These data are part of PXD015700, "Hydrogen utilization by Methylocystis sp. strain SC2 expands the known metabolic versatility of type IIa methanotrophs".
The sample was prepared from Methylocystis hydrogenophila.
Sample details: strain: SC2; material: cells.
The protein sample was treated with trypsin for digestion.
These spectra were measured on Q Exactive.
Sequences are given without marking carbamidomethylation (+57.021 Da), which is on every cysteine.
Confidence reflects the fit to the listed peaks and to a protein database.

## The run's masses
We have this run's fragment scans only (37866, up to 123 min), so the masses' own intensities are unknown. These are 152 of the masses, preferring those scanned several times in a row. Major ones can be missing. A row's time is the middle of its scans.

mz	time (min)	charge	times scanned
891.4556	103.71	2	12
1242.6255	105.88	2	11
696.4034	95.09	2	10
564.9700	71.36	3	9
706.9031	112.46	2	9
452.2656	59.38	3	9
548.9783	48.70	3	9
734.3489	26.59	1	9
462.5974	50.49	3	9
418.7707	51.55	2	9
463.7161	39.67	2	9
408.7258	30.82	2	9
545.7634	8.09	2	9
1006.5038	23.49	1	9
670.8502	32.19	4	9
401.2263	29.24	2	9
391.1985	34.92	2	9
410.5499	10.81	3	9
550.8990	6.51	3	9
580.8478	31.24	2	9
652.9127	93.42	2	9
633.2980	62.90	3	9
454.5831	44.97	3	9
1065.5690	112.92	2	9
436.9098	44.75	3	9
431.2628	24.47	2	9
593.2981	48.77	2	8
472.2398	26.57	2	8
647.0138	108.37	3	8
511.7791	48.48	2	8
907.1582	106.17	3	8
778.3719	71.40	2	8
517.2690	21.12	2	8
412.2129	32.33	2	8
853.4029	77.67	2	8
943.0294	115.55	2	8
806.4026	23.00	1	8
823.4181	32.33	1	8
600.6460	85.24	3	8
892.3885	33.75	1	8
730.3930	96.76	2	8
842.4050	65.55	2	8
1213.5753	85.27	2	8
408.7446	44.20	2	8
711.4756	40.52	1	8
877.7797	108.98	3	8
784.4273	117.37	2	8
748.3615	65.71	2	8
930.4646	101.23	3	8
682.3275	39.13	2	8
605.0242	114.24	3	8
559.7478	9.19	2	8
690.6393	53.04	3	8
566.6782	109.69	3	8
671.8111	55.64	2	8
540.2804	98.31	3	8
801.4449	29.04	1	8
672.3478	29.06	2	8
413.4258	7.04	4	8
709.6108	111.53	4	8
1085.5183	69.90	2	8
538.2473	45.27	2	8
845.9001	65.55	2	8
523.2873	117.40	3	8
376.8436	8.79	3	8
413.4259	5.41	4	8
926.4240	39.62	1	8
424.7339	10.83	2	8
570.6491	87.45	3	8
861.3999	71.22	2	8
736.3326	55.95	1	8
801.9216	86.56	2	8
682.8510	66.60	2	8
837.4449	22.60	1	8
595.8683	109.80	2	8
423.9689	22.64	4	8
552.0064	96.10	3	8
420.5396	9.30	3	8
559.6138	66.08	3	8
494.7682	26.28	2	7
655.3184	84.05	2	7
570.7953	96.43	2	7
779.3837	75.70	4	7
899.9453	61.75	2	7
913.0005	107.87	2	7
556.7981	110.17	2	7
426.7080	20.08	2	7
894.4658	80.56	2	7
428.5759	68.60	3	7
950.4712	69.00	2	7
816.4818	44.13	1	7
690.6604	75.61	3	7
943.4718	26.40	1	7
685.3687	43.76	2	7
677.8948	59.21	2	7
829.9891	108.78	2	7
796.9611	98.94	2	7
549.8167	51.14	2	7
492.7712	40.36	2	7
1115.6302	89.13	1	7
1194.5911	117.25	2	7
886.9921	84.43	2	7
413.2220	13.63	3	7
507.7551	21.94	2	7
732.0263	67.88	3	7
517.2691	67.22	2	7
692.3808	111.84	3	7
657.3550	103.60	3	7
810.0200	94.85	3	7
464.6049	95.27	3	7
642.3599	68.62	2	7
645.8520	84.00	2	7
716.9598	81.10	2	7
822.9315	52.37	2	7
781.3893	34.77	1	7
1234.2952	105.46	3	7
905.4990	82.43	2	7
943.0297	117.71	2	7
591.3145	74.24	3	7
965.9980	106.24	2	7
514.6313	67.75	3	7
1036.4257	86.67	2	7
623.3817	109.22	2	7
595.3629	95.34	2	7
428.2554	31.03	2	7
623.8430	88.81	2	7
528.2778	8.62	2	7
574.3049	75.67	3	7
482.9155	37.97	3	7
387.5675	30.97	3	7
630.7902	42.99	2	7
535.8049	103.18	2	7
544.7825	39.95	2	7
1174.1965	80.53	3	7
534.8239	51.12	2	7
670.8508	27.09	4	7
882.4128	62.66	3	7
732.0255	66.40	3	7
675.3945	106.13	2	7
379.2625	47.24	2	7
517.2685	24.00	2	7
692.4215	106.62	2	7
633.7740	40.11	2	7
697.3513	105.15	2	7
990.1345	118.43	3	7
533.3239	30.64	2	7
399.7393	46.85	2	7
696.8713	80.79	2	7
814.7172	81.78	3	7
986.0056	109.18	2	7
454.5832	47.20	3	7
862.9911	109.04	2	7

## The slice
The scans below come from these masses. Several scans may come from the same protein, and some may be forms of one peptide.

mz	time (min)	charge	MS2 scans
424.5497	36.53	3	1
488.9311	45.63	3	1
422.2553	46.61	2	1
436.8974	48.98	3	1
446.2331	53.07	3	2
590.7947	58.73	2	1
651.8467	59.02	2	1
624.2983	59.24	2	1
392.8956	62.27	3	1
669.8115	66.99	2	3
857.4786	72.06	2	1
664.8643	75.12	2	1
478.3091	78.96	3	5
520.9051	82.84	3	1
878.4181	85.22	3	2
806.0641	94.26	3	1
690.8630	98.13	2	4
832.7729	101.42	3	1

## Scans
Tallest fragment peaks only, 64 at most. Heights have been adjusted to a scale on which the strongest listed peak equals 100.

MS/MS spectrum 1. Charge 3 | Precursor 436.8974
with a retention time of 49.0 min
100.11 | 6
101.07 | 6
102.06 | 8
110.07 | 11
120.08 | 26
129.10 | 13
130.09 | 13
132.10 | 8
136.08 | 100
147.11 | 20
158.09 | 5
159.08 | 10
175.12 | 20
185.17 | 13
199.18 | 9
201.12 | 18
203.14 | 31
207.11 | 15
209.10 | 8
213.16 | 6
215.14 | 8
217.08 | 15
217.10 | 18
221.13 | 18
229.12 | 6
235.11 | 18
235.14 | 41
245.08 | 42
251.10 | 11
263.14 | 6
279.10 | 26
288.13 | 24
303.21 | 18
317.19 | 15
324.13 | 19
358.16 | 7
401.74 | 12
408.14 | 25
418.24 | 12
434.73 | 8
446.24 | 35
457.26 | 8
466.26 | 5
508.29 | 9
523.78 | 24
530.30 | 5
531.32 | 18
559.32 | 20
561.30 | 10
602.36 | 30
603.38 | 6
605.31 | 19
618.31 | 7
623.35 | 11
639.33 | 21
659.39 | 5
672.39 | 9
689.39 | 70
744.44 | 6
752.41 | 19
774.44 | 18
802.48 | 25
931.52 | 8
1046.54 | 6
Candidate sequences:
  VYDELSALDRK - high
From: Uncharacterized protein (EHO51_03495, A0A3G8M3I9, Methylocystis rosea)
Labelled peaks:
102.06 → immonium E
129.10 → y1-H2O
130.09 → y1-NH3
136.08 → immonium Y
147.11 → y1
235.14 → a2
263.14 → b2
303.21 → y2
358.16 → int DEL
401.74 → y7^2
408.14 → int YDE
418.24 → y3
457.26 → y8-H2O^2
466.26 → y8^2
523.78 → y9^2
531.32 → y4
602.36 → y5
605.31 → y10^2
689.39 → y6
802.48 → y7
931.52 → y8

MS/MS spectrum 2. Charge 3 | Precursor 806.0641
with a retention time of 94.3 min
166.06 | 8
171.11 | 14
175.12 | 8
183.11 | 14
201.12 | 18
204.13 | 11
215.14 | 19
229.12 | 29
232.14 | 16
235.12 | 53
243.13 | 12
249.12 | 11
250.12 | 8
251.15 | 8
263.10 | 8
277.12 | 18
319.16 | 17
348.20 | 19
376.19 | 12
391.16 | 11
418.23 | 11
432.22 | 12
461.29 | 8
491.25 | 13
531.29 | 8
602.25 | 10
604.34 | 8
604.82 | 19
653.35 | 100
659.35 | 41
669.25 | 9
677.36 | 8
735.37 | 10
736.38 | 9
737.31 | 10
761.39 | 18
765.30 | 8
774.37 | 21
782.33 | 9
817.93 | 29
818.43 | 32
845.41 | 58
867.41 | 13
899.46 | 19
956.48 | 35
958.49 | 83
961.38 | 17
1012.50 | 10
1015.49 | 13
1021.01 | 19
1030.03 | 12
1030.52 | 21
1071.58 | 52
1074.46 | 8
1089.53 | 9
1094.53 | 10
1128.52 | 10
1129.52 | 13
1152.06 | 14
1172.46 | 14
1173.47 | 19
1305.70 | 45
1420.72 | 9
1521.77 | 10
Candidate sequences:
  IDFENYLTDAHIIADGAVPEGR - high
From: GNAT family N-acetyltransferase (F7D13_02560, A0ABX6EHS0, Methylocystis rosea)
Labelled peaks:
175.12 → y1
201.12 → a2
229.12 → b2
232.14 → y2
376.19 → b3
391.16 → int FEN
602.25 → b5-NH3
653.35 → y13^2
761.39 → y15^2
765.30 → b6-NH3
782.33 → b6
817.93 → y16^2
818.43 → y16^2 iso1
899.46 → y17^2
956.48 → y18^2
1021.01 → y19^2
1094.53 → y20^2
1152.06 → y21^2
1305.70 → y13
1420.72 → y14
1521.77 → y15

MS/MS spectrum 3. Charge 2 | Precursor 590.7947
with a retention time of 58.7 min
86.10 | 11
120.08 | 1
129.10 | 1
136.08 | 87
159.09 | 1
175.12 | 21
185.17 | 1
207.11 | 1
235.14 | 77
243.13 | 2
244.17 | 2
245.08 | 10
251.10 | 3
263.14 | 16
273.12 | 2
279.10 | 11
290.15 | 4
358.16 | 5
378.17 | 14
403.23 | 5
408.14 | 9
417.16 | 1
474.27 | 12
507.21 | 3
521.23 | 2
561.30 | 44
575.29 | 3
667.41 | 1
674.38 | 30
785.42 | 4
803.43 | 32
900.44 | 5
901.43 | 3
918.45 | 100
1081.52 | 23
Against scan 1, the neutral mass is about 128.10 Da lighter. Shared peaks include scan 1's b2. Shifted by that mass: that scan's y2 to 175.12 (y1 here), y3 to 290.15 (y2 here), y4 to 403.23 (y3 here), y5 to 474.27 (y4 here), y6 to 561.30 (y5 here).
Candidate sequences:
  VYDELSALDR - high
From: Uncharacterized protein (EHO51_03495, A0A3G8M3I9, Methylocystis rosea)
Labelled peaks:
86.10 → immonium L/I
136.08 → immonium Y
175.12 → y1
235.14 → a2
243.13 → int EL
245.08 → int DE
251.10 → int YD-CO
263.14 → b2
273.12 → y2-NH3
279.10 → int YD
290.15 → y2
358.16 → int DEL
378.17 → b3
403.23 → y3
408.14 → int YDE
474.27 → y4
507.21 → b4
521.23 → int YDEL
561.30 → y5
674.38 → y6
785.42 → y7-H2O
803.43 → y7
900.44 → y8-H2O
901.43 → y8-NH3
918.45 → y8
1081.52 → y9

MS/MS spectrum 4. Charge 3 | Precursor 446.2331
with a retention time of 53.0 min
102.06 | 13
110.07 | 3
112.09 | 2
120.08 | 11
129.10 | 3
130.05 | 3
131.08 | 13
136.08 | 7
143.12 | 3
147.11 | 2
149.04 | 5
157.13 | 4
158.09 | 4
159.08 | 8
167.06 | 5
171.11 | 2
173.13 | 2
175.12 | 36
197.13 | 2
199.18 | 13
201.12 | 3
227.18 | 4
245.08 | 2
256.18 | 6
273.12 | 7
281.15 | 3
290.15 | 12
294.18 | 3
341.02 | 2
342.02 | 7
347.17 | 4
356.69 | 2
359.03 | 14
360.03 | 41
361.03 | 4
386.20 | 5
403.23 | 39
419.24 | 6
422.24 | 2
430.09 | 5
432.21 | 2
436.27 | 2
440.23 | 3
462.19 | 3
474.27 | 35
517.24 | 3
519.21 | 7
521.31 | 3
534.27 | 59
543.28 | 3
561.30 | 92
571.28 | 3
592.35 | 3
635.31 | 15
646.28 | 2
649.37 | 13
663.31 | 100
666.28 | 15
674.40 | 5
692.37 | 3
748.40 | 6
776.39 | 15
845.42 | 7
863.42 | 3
Against scan 3, this peptide measures about 156.10 Da heavier. The peaks in common include scan 3's y1, y2, y3, y4 and y5. Moved by the same mass: that scan's b2 to 419.24 (b3 here), b3 to 534.27 (b4 here), b4 to 663.31 (b5 here).
Candidate sequences:
  RVYDELSALDR - high
From: Uncharacterized protein (EHO51_03495, A0A3G8M3I9, Methylocystis rosea)
Labelled peaks:
102.06 → immonium E
112.09 → immonium R-NH3
120.08 → b2-NH3^2
131.08 → int SA-CO
136.08 → immonium Y
158.09 → y1-NH3
159.08 → int SA
173.13 → int LS-CO
175.12 → y1
201.12 → int LS
245.08 → int DE
256.18 → b2
273.12 → y2-NH3
281.15 → y5^2
290.15 → y2
386.20 → y3-NH3
403.23 → y3
419.24 → b3
432.21 → b7^2
440.23 → parent-H2O^3
474.27 → y4
517.24 → b4-NH3
534.27 → b4
543.28 → y5-H2O
561.30 → y5
635.31 → a5
646.28 → b5-NH3
663.31 → b5
748.40 → a6
776.39 → b6
845.42 → b7-H2O
863.42 → b7

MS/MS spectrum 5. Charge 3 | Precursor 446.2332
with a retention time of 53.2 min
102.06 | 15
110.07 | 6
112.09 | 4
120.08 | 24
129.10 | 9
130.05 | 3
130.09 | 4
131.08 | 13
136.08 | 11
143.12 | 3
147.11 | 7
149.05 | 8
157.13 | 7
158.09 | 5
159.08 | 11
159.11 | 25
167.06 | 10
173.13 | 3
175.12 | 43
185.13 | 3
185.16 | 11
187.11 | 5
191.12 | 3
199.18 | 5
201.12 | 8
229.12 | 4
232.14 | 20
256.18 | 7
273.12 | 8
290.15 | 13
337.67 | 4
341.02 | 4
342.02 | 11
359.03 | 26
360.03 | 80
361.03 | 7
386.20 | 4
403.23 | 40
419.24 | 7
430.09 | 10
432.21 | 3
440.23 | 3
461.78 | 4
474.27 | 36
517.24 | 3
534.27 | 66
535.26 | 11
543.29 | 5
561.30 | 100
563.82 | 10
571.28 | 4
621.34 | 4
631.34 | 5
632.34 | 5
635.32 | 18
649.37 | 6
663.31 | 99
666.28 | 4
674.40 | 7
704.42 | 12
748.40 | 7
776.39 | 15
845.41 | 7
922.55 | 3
The same precursor as scan 4 and at about the same time. Shared peaks include scan 4's b5, b6, b7^2, y1, y2, y3, y4 and y5.
Candidate sequences:
  RVYDELSALDR - high
From: Uncharacterized protein (EHO51_03495, A0A3G8M3I9, Methylocystis rosea)
Labelled peaks:
102.06 → immonium E
112.09 → immonium R-NH3
120.08 → b2-NH3^2
131.08 → int SA-CO
136.08 → immonium Y
157.13 → int AL-CO
158.09 → y1-NH3
159.08 → int SA
173.13 → int LS-CO
175.12 → y1
185.13 → int AL
201.12 → int LS
229.12 → int LD
256.18 → b2
273.12 → y2-NH3
290.15 → y2
386.20 → y3-NH3
403.23 → y3
419.24 → b3
432.21 → b7^2
440.23 → parent-H2O^3
474.27 → y4
517.24 → b4-NH3
534.27 → b4
543.29 → y5-H2O
561.30 → y5
635.32 → a5
663.31 → b5
748.40 → a6
776.39 → b6
845.41 → b7-H2O

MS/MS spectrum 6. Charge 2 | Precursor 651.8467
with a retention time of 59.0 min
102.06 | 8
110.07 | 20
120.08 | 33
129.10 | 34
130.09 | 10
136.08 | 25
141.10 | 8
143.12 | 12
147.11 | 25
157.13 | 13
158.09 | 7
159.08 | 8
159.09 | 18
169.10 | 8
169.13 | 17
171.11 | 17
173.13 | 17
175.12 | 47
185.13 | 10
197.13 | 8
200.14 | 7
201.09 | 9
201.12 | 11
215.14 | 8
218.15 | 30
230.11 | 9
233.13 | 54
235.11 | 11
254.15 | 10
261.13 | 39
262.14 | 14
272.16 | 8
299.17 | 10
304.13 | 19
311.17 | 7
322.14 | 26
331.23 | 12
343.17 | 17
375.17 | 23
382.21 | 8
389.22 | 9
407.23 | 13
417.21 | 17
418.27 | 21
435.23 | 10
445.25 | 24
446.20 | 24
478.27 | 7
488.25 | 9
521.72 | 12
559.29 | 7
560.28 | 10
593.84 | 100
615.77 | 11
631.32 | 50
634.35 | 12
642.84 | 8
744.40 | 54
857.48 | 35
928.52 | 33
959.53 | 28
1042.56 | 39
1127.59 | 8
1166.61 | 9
Candidate sequences:
  M[Oxidation]LNALIADAQAR - high
From: Uncharacterized protein (EHO51_03495, A0A3G8M3I9, Methylocystis rosea)
Labelled peaks:
158.09 → y1-NH3
175.12 → y1
197.13 → b2-CH4SO
233.13 → a2
261.13 → b2
299.17 → int LNA
311.17 → b3-CH4SO
375.17 → b3
382.21 → b4-CH4SO
445.25 → y4
446.20 → b4
559.29 → b5
560.28 → y5
631.32 → y6
642.84 → parent-H2O^2
744.40 → y7
857.48 → y8
928.52 → y9
1042.56 → y10

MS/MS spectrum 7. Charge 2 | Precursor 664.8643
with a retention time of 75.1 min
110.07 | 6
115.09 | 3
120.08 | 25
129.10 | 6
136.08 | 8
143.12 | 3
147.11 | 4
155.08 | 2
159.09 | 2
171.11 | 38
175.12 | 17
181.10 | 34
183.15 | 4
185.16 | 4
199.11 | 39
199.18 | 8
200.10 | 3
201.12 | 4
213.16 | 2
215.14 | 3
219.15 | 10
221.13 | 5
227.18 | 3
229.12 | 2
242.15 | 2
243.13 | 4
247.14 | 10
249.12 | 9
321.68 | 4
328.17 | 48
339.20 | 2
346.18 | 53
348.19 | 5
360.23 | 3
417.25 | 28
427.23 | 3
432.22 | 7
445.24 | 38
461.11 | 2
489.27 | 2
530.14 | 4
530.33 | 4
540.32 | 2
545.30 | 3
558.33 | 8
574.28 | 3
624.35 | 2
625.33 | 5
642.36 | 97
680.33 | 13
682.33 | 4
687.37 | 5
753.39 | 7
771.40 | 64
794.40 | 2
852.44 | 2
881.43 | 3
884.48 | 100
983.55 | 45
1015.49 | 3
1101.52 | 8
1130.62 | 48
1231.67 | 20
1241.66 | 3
Candidate sequences:
  PTFVIEPIGAER - high
From: GNAT family N-acetyltransferase (F7D13_02560, A0ABX6EHS0, Methylocystis rosea)
Labelled peaks:
120.08 → immonium F
171.11 → a2
175.12 → y1
181.10 → b2-H2O
185.16 → int VI-CO
199.11 → b2
213.16 → int VI
215.14 → int IE-CO
219.15 → int FV-CO
221.13 → int TF-CO
242.15 → int IGA
243.13 → int IE
247.14 → int FV
249.12 → int TF
321.68 → y6^2
328.17 → b3-H2O
339.20 → int PIGA
346.18 → b3
348.19 → int TFV
360.23 → int FVI
417.25 → a4
427.23 → b4-H2O
432.22 → y4
445.24 → b4
489.27 → int FVIE
530.33 → a5
540.32 → b5-H2O
545.30 → y5
558.33 → b5
624.35 → y6-H2O
625.33 → y6-NH3
642.36 → y6
687.37 → b6
753.39 → y7-H2O
771.40 → y7
884.48 → y8
983.55 → y9
1130.62 → y10
1231.67 → y11

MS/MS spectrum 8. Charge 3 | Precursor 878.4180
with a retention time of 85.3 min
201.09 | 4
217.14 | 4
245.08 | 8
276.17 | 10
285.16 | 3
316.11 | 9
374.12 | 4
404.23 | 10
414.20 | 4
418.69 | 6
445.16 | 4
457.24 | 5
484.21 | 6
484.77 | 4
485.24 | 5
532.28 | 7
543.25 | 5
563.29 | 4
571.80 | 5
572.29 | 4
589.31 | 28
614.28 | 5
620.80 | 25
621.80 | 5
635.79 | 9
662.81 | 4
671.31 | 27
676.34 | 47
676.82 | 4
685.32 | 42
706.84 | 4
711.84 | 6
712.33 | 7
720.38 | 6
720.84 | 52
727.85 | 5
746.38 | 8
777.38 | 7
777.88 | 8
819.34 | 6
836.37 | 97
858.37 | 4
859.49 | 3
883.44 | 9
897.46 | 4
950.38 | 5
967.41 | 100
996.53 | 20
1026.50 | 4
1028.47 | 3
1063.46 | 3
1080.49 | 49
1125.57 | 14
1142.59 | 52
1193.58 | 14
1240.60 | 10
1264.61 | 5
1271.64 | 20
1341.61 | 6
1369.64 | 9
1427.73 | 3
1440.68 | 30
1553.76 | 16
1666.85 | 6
Candidate sequences: no peptide assigned

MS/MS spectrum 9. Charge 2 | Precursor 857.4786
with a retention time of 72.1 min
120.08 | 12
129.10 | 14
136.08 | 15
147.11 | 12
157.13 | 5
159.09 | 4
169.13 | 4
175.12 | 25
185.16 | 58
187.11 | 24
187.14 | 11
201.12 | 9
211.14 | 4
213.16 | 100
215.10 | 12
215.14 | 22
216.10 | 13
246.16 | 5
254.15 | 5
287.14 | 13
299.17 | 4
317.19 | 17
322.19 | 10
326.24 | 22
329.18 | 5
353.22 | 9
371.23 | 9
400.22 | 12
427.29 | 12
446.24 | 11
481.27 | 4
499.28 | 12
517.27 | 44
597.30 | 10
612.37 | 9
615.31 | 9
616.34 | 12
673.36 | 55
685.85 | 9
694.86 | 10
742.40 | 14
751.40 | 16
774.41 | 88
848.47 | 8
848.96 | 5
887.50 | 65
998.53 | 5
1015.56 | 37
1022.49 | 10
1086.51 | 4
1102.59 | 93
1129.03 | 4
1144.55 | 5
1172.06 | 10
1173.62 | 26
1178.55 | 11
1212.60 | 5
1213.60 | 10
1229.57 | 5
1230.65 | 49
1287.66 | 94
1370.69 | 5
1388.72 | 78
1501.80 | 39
Candidate sequences:
  IVLTGGASQLTGVAEAAR - high
From: Cell division protein FtsA (ftsA, A0A3G8M4R8, Methylocystis rosea)
Labelled peaks:
175.12 → y1
185.16 → a2
187.14 → int LT-CO
213.16 → b2
215.14 → int LT
216.10 → int SQ
246.16 → y2
287.14 → int ASQ
317.19 → y3
326.24 → b3
329.18 → int SQL
371.23 → int VLTG
400.22 → int ASQL
427.29 → b4
446.24 → y4
517.27 → y5
612.37 → b7
616.34 → y6
673.36 → y7
685.85 → y15-H2O^2
694.86 → y15^2
742.40 → y16-H2O^2
751.40 → y16^2
774.41 → y8
848.47 → parent-H2O^2
848.96 → parent-NH3^2
887.50 → y9
998.53 → y10-NH3
1015.56 → y10
1102.59 → y11
1173.62 → y12
1230.65 → y13
1287.66 → y14
1388.72 → y15
1501.80 → y16

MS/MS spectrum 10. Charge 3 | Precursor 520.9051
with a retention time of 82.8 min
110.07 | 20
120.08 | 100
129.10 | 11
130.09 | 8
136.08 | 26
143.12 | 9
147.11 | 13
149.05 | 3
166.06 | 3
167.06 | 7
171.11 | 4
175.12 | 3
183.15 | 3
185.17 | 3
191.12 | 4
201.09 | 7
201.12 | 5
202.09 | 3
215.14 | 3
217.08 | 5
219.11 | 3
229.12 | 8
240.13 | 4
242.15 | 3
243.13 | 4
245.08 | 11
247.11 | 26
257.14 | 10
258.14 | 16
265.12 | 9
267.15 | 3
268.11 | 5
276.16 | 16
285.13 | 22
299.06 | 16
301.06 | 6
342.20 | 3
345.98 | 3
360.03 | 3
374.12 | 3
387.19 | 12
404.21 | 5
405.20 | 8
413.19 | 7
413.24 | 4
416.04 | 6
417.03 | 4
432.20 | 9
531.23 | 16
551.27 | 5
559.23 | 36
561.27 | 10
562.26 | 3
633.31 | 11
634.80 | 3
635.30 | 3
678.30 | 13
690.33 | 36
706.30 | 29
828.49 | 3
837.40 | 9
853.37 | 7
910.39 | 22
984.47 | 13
Candidate sequences:
  EYFHFFGLDEEK - high
From: Aspartate carbamoyltransferase (pyrB, A0A9W6GUK3, Methylocystis echinoides)
Labelled peaks:
110.07 → immonium H
120.08 → immonium F
129.10 → y1-H2O
130.09 → y1-NH3
136.08 → immonium Y
143.12 → int GL-CO
147.11 → y1
171.11 → int GL
201.12 → int LD-CO
217.08 → int DE-CO
229.12 → int LD
245.08 → int DE
257.14 → int FH-CO
258.14 → y2-H2O
265.12 → a2
276.16 → y2
285.13 → int FH
374.12 → int DEE
387.19 → y3-H2O
405.20 → y3
432.20 → int FHF
559.23 → b4-H2O
561.27 → y9^2
633.31 → y5
634.80 → y10^2
635.30 → y10^2 iso1
690.33 → y6
706.30 → b5-H2O
837.40 → y7
853.37 → b6-H2O
910.39 → b7-H2O
984.47 → y8

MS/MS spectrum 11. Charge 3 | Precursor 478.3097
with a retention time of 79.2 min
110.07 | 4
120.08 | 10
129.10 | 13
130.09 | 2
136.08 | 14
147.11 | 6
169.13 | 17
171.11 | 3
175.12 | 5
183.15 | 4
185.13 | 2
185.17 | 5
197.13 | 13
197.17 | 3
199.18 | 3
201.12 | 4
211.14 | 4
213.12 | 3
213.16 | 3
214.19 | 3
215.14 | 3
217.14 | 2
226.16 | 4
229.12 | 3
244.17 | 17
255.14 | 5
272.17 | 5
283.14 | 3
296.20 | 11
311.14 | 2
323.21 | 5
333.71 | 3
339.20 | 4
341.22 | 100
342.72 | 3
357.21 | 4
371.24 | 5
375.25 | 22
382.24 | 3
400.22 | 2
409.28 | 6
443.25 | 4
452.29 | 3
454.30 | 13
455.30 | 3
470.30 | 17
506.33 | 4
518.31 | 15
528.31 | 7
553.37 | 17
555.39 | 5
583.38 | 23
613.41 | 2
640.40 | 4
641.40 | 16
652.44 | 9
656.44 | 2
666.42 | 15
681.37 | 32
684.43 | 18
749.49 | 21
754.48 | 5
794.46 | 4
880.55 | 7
Candidate sequences: no confident match

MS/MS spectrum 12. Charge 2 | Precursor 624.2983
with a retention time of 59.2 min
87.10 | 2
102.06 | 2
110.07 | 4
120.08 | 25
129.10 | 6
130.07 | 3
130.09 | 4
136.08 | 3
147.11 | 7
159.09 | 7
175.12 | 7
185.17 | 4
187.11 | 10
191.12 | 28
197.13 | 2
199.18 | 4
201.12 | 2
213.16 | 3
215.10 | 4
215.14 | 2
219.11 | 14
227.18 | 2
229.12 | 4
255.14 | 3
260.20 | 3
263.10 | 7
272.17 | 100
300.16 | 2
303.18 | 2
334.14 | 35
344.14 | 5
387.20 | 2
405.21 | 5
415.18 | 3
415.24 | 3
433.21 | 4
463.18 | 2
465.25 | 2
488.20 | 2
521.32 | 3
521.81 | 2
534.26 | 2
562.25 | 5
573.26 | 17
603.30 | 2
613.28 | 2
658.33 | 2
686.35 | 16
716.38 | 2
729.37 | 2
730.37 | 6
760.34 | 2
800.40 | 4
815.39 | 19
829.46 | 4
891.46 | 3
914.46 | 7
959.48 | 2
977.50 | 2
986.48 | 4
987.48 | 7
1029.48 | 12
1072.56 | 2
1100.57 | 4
Candidate sequences:
  AFDVEIGEDPR - high
From: Competence/damage-inducible protein A (F7D13_06165, A0ABX6EFV2, Methylocystis rosea)
Labelled peaks:
102.06 → immonium E
120.08 → immonium F
175.12 → y1
187.11 → int DV-CO
191.12 → a2
201.12 → int VE-CO
215.10 → int DV
219.11 → b2
229.12 → int VE
255.14 → y2-NH3
263.10 → int FD
272.17 → y2
300.16 → int EIG
334.14 → b3
344.14 → int DVE
387.20 → y3
405.21 → a4
415.18 → int IGED
433.21 → b4
534.26 → a5
562.25 → b5
573.26 → y5
686.35 → y6
815.39 → y7
914.46 → y8
1029.48 → y9

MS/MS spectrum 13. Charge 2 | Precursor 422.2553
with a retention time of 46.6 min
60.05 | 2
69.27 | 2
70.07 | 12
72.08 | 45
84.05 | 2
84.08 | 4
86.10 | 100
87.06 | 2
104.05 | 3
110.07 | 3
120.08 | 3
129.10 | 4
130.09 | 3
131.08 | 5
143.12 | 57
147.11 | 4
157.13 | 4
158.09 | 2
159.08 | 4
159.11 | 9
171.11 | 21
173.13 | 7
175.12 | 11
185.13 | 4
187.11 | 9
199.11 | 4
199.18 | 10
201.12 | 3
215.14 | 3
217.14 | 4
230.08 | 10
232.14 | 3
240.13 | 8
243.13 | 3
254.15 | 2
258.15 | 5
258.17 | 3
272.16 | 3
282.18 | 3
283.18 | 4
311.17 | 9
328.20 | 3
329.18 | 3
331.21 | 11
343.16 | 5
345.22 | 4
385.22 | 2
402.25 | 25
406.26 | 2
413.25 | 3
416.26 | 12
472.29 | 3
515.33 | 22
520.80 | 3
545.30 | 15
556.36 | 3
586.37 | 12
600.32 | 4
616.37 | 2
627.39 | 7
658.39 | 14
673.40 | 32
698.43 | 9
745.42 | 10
Candidate sequences:
  GLSAIAGVR - high
From: Uncharacterized protein (F7D13_11510, A0ABX6EJI0, Methylocystis rosea)
Labelled peaks:
60.05 → immonium S
72.08 → immonium V
86.10 → immonium L/I
131.08 → int SA-CO
143.12 → a2
157.13 → int AI-CO
158.09 → y1-NH3
159.08 → int SA
171.11 → b2
173.13 → int LS-CO
175.12 → y1
185.13 → int AI
201.12 → int LS
240.13 → b3-H2O
254.15 → int LSA-H2O
258.15 → b3
258.17 → y5^2
272.16 → int LSA
311.17 → b4-H2O
328.20 → y7-H2O^2
329.18 → b4
331.21 → y3
385.22 → y4-NH3
402.25 → y4
413.25 → parent-H2O^2
515.33 → y5
586.37 → y6
673.40 → y7

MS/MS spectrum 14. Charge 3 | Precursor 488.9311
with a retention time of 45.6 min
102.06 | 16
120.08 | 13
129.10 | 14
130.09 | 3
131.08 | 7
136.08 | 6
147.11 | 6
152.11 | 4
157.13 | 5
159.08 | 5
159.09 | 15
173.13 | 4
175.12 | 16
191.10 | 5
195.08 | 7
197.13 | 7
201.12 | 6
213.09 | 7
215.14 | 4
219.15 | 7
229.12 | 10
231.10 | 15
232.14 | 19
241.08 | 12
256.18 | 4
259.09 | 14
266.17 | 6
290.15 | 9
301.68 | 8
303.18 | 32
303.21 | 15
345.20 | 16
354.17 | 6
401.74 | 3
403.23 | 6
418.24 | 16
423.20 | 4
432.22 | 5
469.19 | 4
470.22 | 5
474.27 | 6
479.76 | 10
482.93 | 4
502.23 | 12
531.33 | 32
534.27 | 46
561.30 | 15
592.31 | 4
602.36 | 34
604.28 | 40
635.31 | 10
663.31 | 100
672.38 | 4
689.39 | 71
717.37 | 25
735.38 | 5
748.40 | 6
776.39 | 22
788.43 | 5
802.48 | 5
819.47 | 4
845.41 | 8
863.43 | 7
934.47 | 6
Against scan 5, the neutral mass is about 128.09 Da heavier. Recurring here: that scan's b2, b4, b5, b6 and b7^2. Shifted by that mass: that scan's y1 to 303.21 (y2 here), y2 to 418.24 (y3 here), y3 to 531.33 (y4 here), y4 to 602.36 (y5 here), y5 to 689.39 (y6 here).
Candidate sequences:
  RVYDELSALDRK - high
From: Uncharacterized protein (EHO51_03495, A0A3G8M3I9, Methylocystis rosea)
Labelled peaks:
102.06 → immonium E
120.08 → b2-NH3^2
129.10 → y1-H2O
130.09 → y1-NH3
131.08 → int SA-CO
136.08 → immonium Y
147.11 → y1
152.11 → y2^2
159.08 → int SA
173.13 → int LS-CO
201.12 → int LS
229.12 → int LD
256.18 → b2
266.17 → y4^2
301.68 → y5^2
303.21 → y2
345.20 → y6^2
401.74 → y7^2
418.24 → y3
432.22 → b7^2
482.93 → parent-H2O^3
531.33 → y4
534.27 → b4
602.36 → y5
635.31 → a5
663.31 → b5
689.39 → y6
748.40 → a6
776.39 → b6
802.48 → y7
845.41 → b7-H2O
863.43 → b7
934.47 → b8

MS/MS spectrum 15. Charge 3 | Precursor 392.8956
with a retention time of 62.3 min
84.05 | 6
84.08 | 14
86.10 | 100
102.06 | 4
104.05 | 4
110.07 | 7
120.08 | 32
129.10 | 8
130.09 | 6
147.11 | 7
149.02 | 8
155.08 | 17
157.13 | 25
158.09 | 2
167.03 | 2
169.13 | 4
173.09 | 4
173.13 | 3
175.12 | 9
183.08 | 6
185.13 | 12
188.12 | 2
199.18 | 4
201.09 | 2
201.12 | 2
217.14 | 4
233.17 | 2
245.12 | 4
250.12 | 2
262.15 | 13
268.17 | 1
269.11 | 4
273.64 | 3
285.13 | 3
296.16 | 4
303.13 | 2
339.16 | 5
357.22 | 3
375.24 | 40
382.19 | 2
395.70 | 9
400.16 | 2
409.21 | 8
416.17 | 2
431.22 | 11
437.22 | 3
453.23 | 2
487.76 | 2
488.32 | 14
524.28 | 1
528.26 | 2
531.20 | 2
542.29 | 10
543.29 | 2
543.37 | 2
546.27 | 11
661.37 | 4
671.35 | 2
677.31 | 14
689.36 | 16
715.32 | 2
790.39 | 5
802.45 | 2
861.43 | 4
Candidate sequences:
  KGELGGFILSR - high
From: GNAT family N-acetyltransferase (F7D13_02560, A0ABX6EHS0, Methylocystis rosea)
Labelled peaks:
84.05 → immonium E-H2O
84.08 → immonium K-NH3
86.10 → immonium L/I
102.06 → immonium E
120.08 → immonium F
158.09 → y1-NH3
173.13 → int LS-CO
175.12 → y1
188.12 → y3^2
201.12 → int LS
245.12 → y2-NH3
262.15 → y2
357.22 → y3-H2O
375.24 → y3
488.32 → y4
524.28 → b6-H2O
542.29 → b6
661.37 → a7
671.35 → b7-H2O
689.36 → b7
802.45 → b8

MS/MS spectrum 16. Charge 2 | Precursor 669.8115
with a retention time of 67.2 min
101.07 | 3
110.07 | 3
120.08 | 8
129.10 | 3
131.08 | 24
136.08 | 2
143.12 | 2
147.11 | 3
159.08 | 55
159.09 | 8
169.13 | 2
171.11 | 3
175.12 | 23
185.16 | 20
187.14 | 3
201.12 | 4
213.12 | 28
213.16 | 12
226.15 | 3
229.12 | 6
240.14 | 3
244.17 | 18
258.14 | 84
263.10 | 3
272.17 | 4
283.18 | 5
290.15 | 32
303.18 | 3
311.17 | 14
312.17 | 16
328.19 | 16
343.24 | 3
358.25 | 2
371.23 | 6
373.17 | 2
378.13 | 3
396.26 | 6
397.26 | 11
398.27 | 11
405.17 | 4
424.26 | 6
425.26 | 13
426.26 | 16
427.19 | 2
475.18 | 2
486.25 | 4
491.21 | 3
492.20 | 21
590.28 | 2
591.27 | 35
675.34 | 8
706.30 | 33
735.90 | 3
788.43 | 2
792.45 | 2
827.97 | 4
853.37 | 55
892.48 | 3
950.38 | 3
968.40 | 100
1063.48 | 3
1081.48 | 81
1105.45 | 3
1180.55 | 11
Candidate sequences:
  SAVLDFDVSDDR - high
From: Uncharacterized protein (EHO51_03495, A0A3G8M3I9, Methylocystis rosea)
Labelled peaks:
120.08 → immonium F
131.08 → a2
143.12 → int AV-CO
159.08 → b2
171.11 → int AV
175.12 → y1
185.16 → int VL-CO
201.12 → int LD-CO
213.16 → int VL
229.12 → int LD
240.14 → b3-H2O
258.14 → b3
263.10 → int DF
290.15 → y2
328.19 → int VLD
343.24 → a4
371.23 → b4
378.13 → int DFD
405.17 → y3
427.19 → y7^2
475.18 → y4-NH3
486.25 → b5
492.20 → y4
591.27 → y5
706.30 → y6
853.37 → y7
950.38 → y8-H2O
968.40 → y8
1063.48 → y9-H2O
1081.48 → y9
1180.55 → y10

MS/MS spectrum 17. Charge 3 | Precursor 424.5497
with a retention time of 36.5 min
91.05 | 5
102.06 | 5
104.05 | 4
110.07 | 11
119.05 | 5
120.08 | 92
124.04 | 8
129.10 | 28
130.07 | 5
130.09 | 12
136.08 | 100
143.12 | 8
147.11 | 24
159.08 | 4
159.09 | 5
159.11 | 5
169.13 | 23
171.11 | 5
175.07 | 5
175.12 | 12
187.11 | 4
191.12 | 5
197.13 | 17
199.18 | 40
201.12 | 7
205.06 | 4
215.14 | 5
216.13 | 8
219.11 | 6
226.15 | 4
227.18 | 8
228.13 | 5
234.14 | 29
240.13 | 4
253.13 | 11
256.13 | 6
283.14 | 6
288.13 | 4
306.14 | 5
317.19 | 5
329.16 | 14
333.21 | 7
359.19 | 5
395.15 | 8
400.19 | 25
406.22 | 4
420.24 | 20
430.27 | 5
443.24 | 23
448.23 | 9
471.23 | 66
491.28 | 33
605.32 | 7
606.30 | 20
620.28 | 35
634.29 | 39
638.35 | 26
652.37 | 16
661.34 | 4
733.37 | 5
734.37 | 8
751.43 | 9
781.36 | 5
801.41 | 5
Candidate sequences:
  RGDAAYFASVSK - high
From: Uncharacterized protein (F7D13_11510, A0ABX6EJI0, Methylocystis rosea)
Labelled peaks:
120.08 → immonium F
129.10 → y1-H2O
130.09 → y1-NH3
136.08 → immonium Y
147.11 → y1
159.08 → int AS
159.11 → int SV-CO
187.11 → int SV
191.12 → int FA-CO
216.13 → y2-H2O
219.11 → int FA
234.14 → y2
306.14 → int AAY
329.16 → b3
333.21 → y3
400.19 → b4
420.24 → y4
443.24 → a5
471.23 → b5
491.28 → y5
606.30 → a6
634.29 → b6
638.35 → y6
781.36 → b7
801.41 → y7

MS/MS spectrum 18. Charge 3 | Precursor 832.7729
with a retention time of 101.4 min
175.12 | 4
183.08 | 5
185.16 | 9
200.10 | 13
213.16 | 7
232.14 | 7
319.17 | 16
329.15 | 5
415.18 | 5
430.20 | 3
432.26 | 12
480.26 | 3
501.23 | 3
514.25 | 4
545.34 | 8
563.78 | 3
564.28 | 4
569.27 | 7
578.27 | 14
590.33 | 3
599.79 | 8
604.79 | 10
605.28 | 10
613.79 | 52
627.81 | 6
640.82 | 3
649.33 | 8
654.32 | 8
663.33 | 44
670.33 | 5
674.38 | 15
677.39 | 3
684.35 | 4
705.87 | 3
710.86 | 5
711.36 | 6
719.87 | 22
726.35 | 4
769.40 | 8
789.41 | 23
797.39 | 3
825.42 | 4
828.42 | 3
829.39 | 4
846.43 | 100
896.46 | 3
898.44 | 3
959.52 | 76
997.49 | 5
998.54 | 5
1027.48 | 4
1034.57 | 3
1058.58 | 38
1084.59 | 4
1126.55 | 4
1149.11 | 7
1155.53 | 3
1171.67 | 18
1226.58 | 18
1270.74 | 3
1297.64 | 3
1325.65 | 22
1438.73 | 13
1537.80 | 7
Candidate sequences:
  AQETAGDRPASAAVLVIGDEILSGR - high
From: Competence/damage-inducible protein A (F7D13_06165, A0ABX6EFV2, Methylocystis rosea)
Labelled peaks:
175.12 → y1
183.08 → b2-NH3
185.16 → int VL-CO
200.10 → b2
213.16 → int VL
232.14 → y2
319.17 → y3
329.15 → b3
415.18 → int IGDE
430.20 → b4
432.26 → y4
480.26 → y9^2
501.23 → b5
545.34 → y5
569.27 → b12-H2O^2
578.27 → b12^2
604.79 → b13-H2O^2
605.28 → b13-NH3^2
613.79 → b13^2
654.32 → b14-H2O^2
663.33 → b14^2
674.38 → y6
710.86 → b15-H2O^2
711.36 → b15-NH3^2
719.87 → b15^2
769.40 → b16^2
789.41 → y7
828.42 → y8-H2O
846.43 → y8
959.52 → y9
998.54 → y20^2
1058.58 → y10
1084.59 → y22^2
1149.11 → y23^2
1155.53 → b12
1171.67 → y11
1226.58 → b13
1270.74 → y12
1325.65 → b14
1438.73 → b15
1537.80 → b16

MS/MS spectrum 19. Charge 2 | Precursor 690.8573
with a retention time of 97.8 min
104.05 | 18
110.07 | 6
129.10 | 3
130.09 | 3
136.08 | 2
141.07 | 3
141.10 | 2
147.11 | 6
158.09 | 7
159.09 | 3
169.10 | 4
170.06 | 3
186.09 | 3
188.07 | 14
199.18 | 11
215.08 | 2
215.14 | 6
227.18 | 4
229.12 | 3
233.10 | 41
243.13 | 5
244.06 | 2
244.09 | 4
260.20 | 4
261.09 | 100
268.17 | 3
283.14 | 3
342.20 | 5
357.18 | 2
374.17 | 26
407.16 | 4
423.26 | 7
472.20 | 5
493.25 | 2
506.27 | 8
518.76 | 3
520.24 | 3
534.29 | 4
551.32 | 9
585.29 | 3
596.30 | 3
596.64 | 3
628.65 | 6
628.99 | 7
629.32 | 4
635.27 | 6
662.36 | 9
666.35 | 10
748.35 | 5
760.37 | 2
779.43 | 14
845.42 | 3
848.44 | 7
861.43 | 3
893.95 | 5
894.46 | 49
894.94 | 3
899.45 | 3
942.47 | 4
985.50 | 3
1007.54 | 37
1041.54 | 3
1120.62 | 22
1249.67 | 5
Candidate sequences: no peptide assigned
Some peaks fit a peptide that may have been co-isolated: NAPPAVYELEHWGVPFSR [z=3] - b2 186.09, b3 283.14, y4 506.27, y6 662.36, y7 848.44, y8 985.50

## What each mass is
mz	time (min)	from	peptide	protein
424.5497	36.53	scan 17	RGDAAYFASVSK	Uncharacterized protein (A0ABX6EJI0)
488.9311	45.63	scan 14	RVYDELSALDRK	Uncharacterized protein (A0A3G8M3I9)
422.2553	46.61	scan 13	GLSAIAGVR	Uncharacterized protein (A0ABX6EJI0)
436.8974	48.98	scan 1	VYDELSALDRK	Uncharacterized protein (A0A3G8M3I9)
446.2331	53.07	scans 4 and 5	RVYDELSALDR	Uncharacterized protein (A0A3G8M3I9)
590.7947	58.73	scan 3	VYDELSALDR	Uncharacterized protein (A0A3G8M3I9)
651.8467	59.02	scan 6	M[Oxidation]LNALIADAQAR	Uncharacterized protein (A0A3G8M3I9)
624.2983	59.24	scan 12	AFDVEIGEDPR	Competence/damage-inducible protein A (A0ABX6EFV2)
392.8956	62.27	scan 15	KGELGGFILSR	GNAT family N-acetyltransferase (A0ABX6EHS0)
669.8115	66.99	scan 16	SAVLDFDVSDDR	Uncharacterized protein (A0A3G8M3I9)
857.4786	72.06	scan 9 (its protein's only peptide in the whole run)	IVLTGGASQLTGVAEAAR	ftsA (rests on one peptide)
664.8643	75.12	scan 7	PTFVIEPIGAER	GNAT family N-acetyltransferase (A0ABX6EHS0)
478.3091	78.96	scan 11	unknown	-
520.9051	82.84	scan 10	EYFHFFGLDEEK	pyrB
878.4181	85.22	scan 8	unknown	-
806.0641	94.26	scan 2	IDFENYLTDAHIIADGAVPEGR	GNAT family N-acetyltransferase (A0ABX6EHS0)
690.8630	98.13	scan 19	unknown	-
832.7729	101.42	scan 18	AQETAGDRPASAAVLVIGDEILSGR	Competence/damage-inducible protein A (A0ABX6EFV2)

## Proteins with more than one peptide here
- Scans 1, 3, 4, 5, 6, 14 and 16: 6 peptides of Uncharacterized protein (EHO51_03495, A0A3G8M3I9, Methylocystis rosea). These scans cover residues 1-12, 22-33 and 43-54 of its 67 residues.
- Scans 2, 7 and 15: 3 peptides of GNAT family N-acetyltransferase (F7D13_02560, A0ABX6EHS0, Methylocystis rosea). These scans cover residues 11-22 and 41-73 of its 162 residues.
- Scans 12 and 18: 2 peptides of Competence/damage-inducible protein A (F7D13_06165, A0ABX6EFV2, Methylocystis rosea). These scans cover residues 2-26 and 94-104 of its 253 residues.
- Scans 13 and 17: 2 peptides of Uncharacterized protein (F7D13_11510, A0ABX6EJI0, Methylocystis rosea). These scans cover residues 27-47 of its 147 residues.